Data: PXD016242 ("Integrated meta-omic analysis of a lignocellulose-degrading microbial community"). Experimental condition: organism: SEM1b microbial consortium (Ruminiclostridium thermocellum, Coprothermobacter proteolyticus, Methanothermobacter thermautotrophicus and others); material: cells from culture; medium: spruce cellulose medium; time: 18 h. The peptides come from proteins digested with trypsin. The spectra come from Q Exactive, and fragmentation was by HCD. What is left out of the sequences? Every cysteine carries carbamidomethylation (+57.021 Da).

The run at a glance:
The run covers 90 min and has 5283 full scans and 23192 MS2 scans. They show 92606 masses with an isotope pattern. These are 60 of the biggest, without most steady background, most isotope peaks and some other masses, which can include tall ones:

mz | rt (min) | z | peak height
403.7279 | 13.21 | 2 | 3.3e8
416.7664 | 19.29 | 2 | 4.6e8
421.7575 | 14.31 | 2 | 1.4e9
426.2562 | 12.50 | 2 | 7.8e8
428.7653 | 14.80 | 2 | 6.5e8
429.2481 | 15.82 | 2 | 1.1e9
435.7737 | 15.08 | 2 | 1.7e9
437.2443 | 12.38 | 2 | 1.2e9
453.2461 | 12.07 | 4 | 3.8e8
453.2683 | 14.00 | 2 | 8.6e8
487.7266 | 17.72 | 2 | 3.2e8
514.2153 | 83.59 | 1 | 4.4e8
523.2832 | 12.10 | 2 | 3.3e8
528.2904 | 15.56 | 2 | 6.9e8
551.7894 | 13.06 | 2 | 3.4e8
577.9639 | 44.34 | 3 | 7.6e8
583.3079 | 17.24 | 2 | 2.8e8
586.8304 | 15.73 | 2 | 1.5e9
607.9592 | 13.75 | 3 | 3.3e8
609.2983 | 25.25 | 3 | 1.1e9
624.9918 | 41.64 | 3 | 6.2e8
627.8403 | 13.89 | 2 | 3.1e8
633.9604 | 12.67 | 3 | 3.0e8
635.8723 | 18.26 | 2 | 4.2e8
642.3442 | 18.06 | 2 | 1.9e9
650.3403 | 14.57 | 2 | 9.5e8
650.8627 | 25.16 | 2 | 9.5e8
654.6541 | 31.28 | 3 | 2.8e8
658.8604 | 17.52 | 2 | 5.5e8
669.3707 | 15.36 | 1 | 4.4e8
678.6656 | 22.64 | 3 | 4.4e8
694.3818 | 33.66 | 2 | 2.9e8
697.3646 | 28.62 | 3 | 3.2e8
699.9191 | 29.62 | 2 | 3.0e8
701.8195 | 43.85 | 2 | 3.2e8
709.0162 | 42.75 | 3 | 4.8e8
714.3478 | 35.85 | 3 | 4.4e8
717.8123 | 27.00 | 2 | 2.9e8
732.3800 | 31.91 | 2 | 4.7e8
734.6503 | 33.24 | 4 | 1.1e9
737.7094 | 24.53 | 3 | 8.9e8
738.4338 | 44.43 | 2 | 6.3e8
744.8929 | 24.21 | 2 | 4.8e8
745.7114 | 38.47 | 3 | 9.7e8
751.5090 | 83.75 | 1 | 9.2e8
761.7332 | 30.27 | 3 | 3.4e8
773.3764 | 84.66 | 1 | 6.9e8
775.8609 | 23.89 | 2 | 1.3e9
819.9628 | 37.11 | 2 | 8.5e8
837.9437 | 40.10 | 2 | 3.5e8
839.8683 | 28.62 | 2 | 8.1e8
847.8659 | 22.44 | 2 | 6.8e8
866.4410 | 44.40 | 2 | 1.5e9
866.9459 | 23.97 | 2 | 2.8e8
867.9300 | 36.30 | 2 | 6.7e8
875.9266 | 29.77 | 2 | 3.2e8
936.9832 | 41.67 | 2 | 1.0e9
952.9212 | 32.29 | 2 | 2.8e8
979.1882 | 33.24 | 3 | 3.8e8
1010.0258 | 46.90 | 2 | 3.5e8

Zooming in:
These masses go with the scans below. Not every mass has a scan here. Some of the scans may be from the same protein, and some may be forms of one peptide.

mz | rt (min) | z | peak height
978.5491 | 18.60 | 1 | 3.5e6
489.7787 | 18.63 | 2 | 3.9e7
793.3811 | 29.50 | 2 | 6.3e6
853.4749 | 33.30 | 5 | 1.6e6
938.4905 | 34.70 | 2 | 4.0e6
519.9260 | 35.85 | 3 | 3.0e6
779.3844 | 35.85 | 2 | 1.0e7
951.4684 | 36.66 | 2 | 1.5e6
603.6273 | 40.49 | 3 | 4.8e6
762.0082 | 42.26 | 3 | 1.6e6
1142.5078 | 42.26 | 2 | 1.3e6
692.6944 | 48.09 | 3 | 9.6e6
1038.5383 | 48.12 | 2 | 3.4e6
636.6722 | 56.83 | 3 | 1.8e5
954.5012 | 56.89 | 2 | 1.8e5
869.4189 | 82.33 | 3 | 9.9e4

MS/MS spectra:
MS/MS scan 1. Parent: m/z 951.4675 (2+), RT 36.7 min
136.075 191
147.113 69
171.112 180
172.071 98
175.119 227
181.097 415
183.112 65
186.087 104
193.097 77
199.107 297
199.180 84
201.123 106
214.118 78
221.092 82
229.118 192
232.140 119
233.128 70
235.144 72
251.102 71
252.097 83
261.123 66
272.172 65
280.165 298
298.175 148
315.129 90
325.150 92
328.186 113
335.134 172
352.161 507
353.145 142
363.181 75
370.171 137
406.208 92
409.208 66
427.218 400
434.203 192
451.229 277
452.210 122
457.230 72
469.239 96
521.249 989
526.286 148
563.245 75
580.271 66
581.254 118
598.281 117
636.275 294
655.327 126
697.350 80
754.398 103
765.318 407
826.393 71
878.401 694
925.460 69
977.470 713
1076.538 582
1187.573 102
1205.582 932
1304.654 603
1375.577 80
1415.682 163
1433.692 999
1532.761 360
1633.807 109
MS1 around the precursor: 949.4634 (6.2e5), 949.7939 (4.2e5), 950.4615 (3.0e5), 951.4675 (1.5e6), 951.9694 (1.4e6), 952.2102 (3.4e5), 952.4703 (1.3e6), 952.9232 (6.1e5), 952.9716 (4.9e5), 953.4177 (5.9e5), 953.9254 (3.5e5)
ID: GNPTVEAE[+14.0157]VILEDGTMGR (50%); GNPTVEAE[+14.0157]IVLEDGTMGR (35%)
The order of two neighbouring residues is in doubt.
Source protein: Enolase (eno, F4LQU7, Tepidanaerobacter acetatoxydans), if the peptide is right
Explained peaks for the first candidate:
171.112	int PT-CO
172.071	b(2)
175.119	y(1)
181.097	int PT-H2O
183.112	int TV-H2O
199.107	int PT
201.123	int TV
229.118	int VE
232.140	y(2)
252.097	b(3)-NH3
280.165	int PTV-H2O
298.175	int PTV
352.161	b(4)-H2O
353.145	b(4)-NH3
363.181	y(3)
370.171	b(4)
427.218	int PTVE
451.229	b(5)-H2O
452.210	b(5)-NH3
469.239	b(5)
521.249	y(5)
580.271	b(6)-H2O
581.254	b(6)-NH3
598.281	b(6)
636.275	y(6)
765.318	y(7)
878.401	y(8)
1304.654	y(12)
1415.682	y(13)-H2O
1433.692	y(13)
1532.761	y(14)
1633.807	y(15)

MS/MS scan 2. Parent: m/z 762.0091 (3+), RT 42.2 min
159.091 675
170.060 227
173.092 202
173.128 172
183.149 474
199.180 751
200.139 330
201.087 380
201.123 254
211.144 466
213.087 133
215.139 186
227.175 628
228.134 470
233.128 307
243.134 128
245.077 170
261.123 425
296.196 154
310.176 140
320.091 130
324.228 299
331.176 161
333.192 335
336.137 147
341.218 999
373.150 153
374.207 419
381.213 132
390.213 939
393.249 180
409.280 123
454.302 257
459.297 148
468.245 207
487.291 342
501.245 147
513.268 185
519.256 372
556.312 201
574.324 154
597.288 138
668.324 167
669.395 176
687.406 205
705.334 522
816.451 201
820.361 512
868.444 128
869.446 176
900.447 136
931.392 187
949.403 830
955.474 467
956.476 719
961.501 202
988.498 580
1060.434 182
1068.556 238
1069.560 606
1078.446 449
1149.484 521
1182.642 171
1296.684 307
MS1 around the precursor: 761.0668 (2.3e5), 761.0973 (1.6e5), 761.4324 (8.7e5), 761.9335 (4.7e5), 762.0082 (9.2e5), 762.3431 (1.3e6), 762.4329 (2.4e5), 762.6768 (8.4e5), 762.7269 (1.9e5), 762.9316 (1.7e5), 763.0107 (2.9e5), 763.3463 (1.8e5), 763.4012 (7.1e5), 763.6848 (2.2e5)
ID: YPIISIEDGM[+15.9949]AEEDWEGWK (99%)
Source protein: Enolase (eno, F4LQU7, Tepidanaerobacter acetatoxydans)
Explained peaks:
159.091	W immonium
173.092	int AE-CO
173.128	int IS-CO
183.149	int PI-CO
199.180	int II-CO
201.087	int AE
201.123	int IS
211.144	int PI
215.139	int IE-CO
227.175	int II
233.128	a(2)
243.134	int IE
245.077	int ED
261.123	b(2)
320.091	int DGM[+15.9949]
324.228	int PII
333.192	y(2)
373.150	int WEG
374.207	b(3)
390.213	y(3)
459.297	a(4)
487.291	b(4)
501.245	y(4)-H2O
519.256	y(4)
556.312	b(5)-H2O
574.324	b(5)
669.395	b(6)-H2O
687.406	b(6)
705.334	y(5)
816.451	b(7)
820.361	y(6)
931.392	y(7)-H2O
949.403	y(7)
988.498	b(9)
1060.434	y(8)-H2O
1078.446	y(8)
1149.484	y(9)

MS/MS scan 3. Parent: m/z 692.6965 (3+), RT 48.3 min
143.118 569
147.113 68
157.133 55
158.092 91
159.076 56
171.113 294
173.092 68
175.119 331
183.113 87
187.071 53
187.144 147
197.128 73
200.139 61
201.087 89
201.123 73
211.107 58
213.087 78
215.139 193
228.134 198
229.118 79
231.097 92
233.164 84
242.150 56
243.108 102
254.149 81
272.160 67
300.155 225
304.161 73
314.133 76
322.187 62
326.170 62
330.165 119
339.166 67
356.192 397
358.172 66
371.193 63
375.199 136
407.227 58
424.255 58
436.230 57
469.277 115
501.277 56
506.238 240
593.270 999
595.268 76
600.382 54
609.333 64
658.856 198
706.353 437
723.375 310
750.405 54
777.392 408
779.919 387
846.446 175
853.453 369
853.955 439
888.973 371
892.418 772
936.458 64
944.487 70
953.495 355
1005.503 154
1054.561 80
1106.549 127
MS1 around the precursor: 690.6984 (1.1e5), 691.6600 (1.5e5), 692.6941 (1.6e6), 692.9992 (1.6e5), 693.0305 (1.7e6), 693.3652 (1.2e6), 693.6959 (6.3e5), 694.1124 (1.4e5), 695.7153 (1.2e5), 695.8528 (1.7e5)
ID: LNQIGTLTETLDAISMAER (90%)
Source protein: Enolase (eno, F4LQU7, Tepidanaerobacter acetatoxydans)
Explained peaks:
143.118	int IG-CO
158.092	y(1)-NH3
159.076	int GT
171.113	int IG
173.092	int AE-CO
175.119	y(1)
183.113	int IS-H2O
187.071	int DA
187.144	int TL-CO
197.128	int TL-H2O
200.139	a(2)
201.087	int AE
201.123	int IS
211.107	b(2)-NH3
213.087	int TE-H2O
215.139	int TL
228.134	b(2)
229.118	int LD
231.097	int TE
242.150	int QI
243.108	int NQ
254.149	int IGT-H2O
272.160	int IGT
300.155	int LDA
304.161	y(2)
330.165	int TLD
339.166	b(3)-NH3
356.192	b(3)
358.172	y(3)-NH3
375.199	y(3)
469.277	b(4)
506.238	y(4)
593.270	y(5)
609.333	b(6)-H2O
706.353	y(6)
777.392	y(7)
892.418	y(8)
953.495	b(9)-NH3
1005.503	y(9)
1106.549	y(10)

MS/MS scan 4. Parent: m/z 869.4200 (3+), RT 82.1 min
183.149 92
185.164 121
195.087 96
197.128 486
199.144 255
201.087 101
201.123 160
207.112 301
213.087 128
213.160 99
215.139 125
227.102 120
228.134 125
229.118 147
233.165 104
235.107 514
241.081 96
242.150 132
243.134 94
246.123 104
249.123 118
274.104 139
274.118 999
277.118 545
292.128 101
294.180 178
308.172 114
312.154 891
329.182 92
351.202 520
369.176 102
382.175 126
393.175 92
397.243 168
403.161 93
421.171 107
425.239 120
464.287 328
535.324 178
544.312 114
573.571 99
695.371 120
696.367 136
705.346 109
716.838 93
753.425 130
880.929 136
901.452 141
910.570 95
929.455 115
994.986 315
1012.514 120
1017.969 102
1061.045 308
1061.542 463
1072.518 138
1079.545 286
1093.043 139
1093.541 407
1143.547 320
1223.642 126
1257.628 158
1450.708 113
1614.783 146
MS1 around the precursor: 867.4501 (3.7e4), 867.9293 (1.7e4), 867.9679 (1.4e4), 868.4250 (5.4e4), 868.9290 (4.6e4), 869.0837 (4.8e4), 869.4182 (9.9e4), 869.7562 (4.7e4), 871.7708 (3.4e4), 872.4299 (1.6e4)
ID: not identified

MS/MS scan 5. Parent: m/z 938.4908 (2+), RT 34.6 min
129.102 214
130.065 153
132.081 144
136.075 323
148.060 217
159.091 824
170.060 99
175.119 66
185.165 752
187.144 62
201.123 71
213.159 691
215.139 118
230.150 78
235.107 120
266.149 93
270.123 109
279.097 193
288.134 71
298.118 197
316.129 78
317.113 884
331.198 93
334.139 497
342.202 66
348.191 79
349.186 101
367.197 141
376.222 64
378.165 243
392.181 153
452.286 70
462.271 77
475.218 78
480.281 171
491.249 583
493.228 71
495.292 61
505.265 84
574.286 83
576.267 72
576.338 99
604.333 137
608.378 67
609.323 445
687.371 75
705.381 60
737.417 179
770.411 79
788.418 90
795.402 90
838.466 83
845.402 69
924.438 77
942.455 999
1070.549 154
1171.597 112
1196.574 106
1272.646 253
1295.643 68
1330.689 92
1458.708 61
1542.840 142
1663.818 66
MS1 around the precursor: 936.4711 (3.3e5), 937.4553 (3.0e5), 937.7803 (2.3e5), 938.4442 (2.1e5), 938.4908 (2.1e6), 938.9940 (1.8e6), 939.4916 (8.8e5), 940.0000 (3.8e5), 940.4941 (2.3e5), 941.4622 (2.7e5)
ID: IVYDITTKPPATIEWE (99%)
Source protein: GMP synthase [glutamine-hydrolyzing] (guaA, A3DCD4, Acetivibrio thermocellus)
Explained peaks:
136.075	Y immonium
148.060	y(1)
159.091	W immonium
185.165	a(2)
187.144	int IT-CO
213.159	b(2)
215.139	int IT
230.150	int TK
266.149	int PPA
279.097	int YD
316.129	y(2)-H2O
331.198	int TTK
334.139	y(2)
367.197	int PPAT
376.222	b(3)
378.165	int VYD
392.181	int YDI
480.281	int PPATI
491.249	b(4)
493.228	int YDIT
576.267	y(4)
576.338	a(5)
604.333	b(5)
609.323	int PPATIE
687.371	b(6)-H2O
705.381	b(6)
788.418	b(7)-H2O
845.402	y(7)
924.438	y(8)-H2O
942.455	y(8)
1070.549	y(9)
1171.597	y(10)
1272.646	y(11)
1542.840	b(14)
1663.818	y(14)

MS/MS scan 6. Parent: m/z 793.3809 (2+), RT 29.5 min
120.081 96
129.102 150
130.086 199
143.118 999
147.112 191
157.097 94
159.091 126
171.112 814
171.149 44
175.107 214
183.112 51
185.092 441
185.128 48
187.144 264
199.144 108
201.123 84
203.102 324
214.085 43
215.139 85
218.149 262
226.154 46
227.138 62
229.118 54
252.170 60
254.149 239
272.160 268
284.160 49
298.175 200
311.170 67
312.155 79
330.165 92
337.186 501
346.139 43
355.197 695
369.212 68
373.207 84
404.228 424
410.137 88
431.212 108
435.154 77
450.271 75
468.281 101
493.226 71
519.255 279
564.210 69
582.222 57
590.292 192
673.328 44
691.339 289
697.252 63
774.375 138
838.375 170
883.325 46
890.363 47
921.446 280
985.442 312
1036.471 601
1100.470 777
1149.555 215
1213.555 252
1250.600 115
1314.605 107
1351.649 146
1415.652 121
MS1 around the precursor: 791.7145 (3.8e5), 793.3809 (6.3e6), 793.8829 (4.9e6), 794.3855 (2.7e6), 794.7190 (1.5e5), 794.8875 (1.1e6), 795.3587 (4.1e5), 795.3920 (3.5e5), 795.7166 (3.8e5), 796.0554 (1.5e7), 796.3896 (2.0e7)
ID: AVTTIDFM[+15.9949]TADWAK (99%)
Source protein: GMP synthase [glutamine-hydrolyzing] (guaA, A3DCD4, Acetivibrio thermocellus)
Explained peaks:
120.081	F immonium
129.102	y(1)-H2O
130.086	y(1)-NH3
143.118	a(2)
147.112	y(1)
159.091	W immonium
171.112	b(2)
175.107	int TT-CO
185.092	int TT-H2O
187.144	int TI-CO
201.123	y(2)-NH3
203.102	int TT
215.139	int TI
218.149	y(2)
229.118	int ID
254.149	b(3)-H2O
272.160	b(3)
312.155	int TID-H2O
330.165	int TID
355.197	b(4)-H2O
373.207	b(4)
404.228	y(3)
410.137	int DFM[+15.9949]
431.212	int TTID
435.154	int M[+15.9949]TAD
468.281	b(5)-H2O
493.226	y(8)(2+)
519.255	y(4)
590.292	y(5)
673.328	y(6)-H2O
691.339	y(6)
774.375	y(7)-CH4SO
838.375	y(7)
921.446	y(8)-CH4SO
985.442	y(8)
1036.471	y(9)-CH4SO
1100.470	y(9)
1149.555	y(10)-CH4SO
1213.555	y(10)
1250.600	y(11)-CH4SO
1314.605	y(11)
1351.649	y(12)-CH4SO
1415.652	y(12)

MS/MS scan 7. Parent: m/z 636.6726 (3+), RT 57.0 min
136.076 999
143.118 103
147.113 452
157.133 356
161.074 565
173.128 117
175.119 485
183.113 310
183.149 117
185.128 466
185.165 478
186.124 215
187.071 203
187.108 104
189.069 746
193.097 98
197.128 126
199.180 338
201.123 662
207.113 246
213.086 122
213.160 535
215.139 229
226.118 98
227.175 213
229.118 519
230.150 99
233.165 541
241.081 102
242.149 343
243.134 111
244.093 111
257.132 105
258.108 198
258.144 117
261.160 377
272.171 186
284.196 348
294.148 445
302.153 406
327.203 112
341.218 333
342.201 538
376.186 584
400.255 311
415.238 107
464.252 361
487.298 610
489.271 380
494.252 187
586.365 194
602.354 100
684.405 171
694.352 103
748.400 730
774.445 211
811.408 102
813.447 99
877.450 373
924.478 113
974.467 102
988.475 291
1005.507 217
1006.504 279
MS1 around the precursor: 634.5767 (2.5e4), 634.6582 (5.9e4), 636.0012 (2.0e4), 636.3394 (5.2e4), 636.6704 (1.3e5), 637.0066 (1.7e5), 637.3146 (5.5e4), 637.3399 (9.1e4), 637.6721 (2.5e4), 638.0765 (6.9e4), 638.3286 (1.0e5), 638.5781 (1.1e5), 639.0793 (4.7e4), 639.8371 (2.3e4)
ID: GMLFLDLIQEGNLGLM[+15.9949]K (99%)
Source protein: RNA polymerase sigma factor SigA (sigA, A0A1H2T0D5, Tepidimicrobium xylanilyticum)
Explained peaks:
147.113	y(1)
161.074	a(2)
189.069	b(2)
230.150	y(2)-CH4SO
284.196	int LGL
294.148	y(2)
302.153	b(3)
342.201	int LDL
376.186	int FLD
400.255	y(4)-CH4SO
464.252	y(4)
489.271	int LFLD
494.252	y(9)-H2O(2+)
684.405	y(7)-CH4SO
748.400	y(7)
813.447	y(8)-CH4SO
877.450	y(8)
988.475	y(9)-NH3
1005.507	y(9)

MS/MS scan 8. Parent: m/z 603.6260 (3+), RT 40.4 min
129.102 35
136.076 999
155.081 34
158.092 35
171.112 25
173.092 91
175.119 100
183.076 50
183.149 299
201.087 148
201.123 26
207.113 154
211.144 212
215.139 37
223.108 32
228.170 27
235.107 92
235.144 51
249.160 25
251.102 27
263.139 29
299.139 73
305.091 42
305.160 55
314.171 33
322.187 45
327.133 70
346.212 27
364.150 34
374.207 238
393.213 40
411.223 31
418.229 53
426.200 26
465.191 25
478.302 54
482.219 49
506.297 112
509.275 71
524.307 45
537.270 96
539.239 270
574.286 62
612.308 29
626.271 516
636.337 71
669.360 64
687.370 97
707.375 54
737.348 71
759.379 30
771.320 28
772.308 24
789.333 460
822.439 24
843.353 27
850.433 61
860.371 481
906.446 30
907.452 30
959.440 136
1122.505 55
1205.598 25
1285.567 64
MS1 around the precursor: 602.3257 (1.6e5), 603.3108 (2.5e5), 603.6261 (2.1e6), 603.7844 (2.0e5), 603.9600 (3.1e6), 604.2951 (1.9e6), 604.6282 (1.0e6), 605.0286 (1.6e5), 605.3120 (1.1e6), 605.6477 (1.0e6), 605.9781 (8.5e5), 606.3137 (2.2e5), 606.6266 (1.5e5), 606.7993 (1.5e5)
ID: unidentified
Part of the spectrum fits: YALASVADIFFGHPSSK/3 at m/z 603.98, with b(2) 235.107, y(4) 418.229, y(6) 612.308, y(7) 759.379, y(8) 906.446, y(11) 1205.598

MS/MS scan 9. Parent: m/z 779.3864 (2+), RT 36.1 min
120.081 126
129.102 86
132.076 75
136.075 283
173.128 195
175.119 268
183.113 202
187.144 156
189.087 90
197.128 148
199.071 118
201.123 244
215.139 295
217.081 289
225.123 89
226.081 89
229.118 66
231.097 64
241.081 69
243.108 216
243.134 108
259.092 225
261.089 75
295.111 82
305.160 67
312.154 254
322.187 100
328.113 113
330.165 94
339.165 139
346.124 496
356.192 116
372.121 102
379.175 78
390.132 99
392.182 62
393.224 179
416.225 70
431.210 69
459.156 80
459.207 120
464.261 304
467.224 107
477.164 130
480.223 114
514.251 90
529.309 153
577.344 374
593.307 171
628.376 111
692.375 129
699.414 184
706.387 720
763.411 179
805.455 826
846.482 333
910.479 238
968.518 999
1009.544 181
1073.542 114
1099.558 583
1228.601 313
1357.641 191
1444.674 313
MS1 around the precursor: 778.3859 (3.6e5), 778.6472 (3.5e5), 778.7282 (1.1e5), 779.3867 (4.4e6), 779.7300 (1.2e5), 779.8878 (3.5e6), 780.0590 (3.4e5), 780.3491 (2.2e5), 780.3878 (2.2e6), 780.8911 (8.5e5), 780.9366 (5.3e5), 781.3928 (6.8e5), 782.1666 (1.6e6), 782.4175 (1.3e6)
ID: EINQYFAVLTGM[+15.9949]R (99%)
Source protein: GMP synthase [glutamine-hydrolyzing] (guaA, A3DCD4, Acetivibrio thermocellus)
Explained peaks:
120.081	F immonium
136.075	Y immonium
175.119	y(1)
215.139	a(2)
225.123	b(2)-H2O
243.134	b(2)
339.165	b(3)-H2O
379.175	y(3)
416.225	y(4)-CH4SO
467.224	b(4)-H2O
480.223	y(4)
529.309	y(5)-CH4SO
593.307	y(5)
628.376	y(6)-CH4SO
692.375	y(6)
699.414	y(7)-CH4SO
763.411	y(7)
846.482	y(8)-CH4SO
910.479	y(8)
1009.544	y(9)-CH4SO
1073.542	y(9)

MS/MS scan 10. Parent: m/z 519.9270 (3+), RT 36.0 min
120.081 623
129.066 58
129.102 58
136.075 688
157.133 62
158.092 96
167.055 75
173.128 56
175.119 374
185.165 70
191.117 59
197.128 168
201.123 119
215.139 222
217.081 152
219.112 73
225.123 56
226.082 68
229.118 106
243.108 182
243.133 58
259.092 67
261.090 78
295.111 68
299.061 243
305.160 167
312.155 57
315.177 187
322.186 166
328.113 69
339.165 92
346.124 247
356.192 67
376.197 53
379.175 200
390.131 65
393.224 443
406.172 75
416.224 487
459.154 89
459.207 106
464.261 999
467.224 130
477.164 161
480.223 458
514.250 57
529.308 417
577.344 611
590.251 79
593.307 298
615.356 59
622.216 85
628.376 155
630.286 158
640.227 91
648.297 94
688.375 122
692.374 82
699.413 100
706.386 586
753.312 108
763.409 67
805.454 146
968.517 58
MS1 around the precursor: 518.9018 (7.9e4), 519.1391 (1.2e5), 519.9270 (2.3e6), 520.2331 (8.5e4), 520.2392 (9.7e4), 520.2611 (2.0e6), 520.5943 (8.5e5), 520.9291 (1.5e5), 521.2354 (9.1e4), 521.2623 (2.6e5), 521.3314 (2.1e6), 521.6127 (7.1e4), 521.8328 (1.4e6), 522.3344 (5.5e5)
Same neutral mass as scan 9, in a different charge state and at about the same time. Shared peaks include that scan's b(2), y(1), y(3), y(4), y(5), y(6) and y(7).
ID: EINQYFAVLTGM[+15.9949]R (99%)
Source protein: GMP synthase [glutamine-hydrolyzing] (guaA, A3DCD4, Acetivibrio thermocellus)
Explained peaks:
120.081	F immonium
136.075	Y immonium
158.092	y(1)-NH3
175.119	y(1)
215.139	a(2)
225.123	b(2)-H2O
243.133	b(2)
315.177	y(3)-CH4SO
339.165	b(3)-H2O
356.192	int INQ
379.175	y(3)
406.172	int NQY
416.224	y(4)-CH4SO
467.224	b(4)-H2O
480.223	y(4)
514.250	prec-NH3(3+)
529.308	y(5)-CH4SO
593.307	y(5)
628.376	y(6)-CH4SO
630.286	b(5)-H2O
648.297	b(5)
692.374	y(6)
699.413	y(7)-CH4SO
763.409	y(7)

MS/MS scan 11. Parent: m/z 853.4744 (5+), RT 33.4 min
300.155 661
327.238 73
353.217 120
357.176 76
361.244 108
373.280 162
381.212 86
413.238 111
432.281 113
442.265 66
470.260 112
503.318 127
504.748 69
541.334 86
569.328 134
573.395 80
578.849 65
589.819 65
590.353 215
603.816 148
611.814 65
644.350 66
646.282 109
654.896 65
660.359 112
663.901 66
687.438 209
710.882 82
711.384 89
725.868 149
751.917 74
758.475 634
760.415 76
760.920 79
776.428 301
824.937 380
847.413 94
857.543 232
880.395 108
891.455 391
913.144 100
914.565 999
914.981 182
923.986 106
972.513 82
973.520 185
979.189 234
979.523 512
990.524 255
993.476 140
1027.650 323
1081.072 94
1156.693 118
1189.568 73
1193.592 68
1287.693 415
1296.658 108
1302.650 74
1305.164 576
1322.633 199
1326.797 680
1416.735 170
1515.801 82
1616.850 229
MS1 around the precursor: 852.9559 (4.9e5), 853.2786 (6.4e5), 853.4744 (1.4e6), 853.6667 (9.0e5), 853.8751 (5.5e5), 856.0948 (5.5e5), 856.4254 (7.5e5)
ID: no reliable match

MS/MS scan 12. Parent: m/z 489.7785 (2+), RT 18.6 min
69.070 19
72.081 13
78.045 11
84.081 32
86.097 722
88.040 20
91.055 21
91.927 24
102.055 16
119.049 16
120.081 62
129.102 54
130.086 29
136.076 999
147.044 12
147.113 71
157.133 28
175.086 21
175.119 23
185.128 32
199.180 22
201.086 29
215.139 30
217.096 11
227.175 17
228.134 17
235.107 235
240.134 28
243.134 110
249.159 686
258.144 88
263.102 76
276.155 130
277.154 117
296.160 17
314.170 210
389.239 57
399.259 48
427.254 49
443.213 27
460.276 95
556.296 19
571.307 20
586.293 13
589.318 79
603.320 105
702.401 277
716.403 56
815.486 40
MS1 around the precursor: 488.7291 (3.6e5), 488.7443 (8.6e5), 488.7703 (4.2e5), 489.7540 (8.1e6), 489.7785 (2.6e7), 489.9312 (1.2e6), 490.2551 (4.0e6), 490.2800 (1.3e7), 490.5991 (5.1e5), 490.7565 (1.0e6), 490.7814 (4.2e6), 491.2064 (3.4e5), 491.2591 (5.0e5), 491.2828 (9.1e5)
ID: YIIEAIEK (99%)
Source protein: Enolase (eno, F4LQU7, Tepidanaerobacter acetatoxydans)
Explained peaks:
84.081	K-NH3 immonium
86.097	L/I immonium
102.055	E immonium
129.102	y(1)-H2O
130.086	y(1)-NH3
136.076	Y immonium
147.113	y(1)
157.133	int AI-CO
185.128	int AI
199.180	int II-CO
201.086	int EA
215.139	int IE-CO
227.175	int II
243.134	int IE
249.159	a(2)
258.144	y(2)-H2O
276.155	y(2)
277.154	b(2)
296.160	int IEA-H2O
314.170	int IEA
389.239	y(3)
427.254	int IIEA
443.213	int EAIE
460.276	y(4)
571.307	y(5)-H2O
589.318	y(5)
702.401	y(6)
815.486	y(7)

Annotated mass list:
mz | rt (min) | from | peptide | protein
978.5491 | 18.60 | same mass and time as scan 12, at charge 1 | YIIEAIEK | eno
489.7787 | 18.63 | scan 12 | YIIEAIEK | eno
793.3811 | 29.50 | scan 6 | AVTTIDFM[+15.9949]TADWAK | guaA
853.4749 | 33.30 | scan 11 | unknown | -
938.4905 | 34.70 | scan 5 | IVYDITTKPPATIEWE | guaA
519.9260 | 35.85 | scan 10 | EINQYFAVLTGM[+15.9949]R | guaA
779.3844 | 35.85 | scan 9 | EINQYFAVLTGM[+15.9949]R | guaA
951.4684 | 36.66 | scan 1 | GNPTVEAE[+14.0157]VILEDGTMGR (only a guess) | eno, if the peptide is right
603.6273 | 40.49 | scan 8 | unknown | -
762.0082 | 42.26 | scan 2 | YPIISIEDGM[+15.9949]AEEDWEGWK | eno
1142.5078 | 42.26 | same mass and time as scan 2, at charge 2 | YPIISIEDGM[+15.9949]AEEDWEGWK | eno
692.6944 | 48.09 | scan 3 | LNQIGTLTETLDAISMAER | eno
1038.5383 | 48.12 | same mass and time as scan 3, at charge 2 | LNQIGTLTETLDAISMAER | eno
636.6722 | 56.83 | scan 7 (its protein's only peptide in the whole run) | GMLFLDLIQEGNLGLM[+15.9949]K | sigA (rests on one peptide)
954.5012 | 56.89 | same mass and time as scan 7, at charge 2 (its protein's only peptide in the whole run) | GMLFLDLIQEGNLGLM[+15.9949]K | sigA (rests on one peptide)
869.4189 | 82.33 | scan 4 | unknown | -

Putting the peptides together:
- Scans 2, 3 and 12: 3 peptides of Enolase (eno, F4LQU7, Tepidanaerobacter acetatoxydans). These scans cover residues 221-228, 279-297 and 338-356 of its 428 residues. Scan 1 may belong here too.
- Scans 5, 6, 9 and 10: 3 peptides of GMP synthase [glutamine-hydrolyzing] (guaA, A3DCD4, Acetivibrio thermocellus). These scans cover residues 429-441, 460-473 and 496-511 of its 511 residues.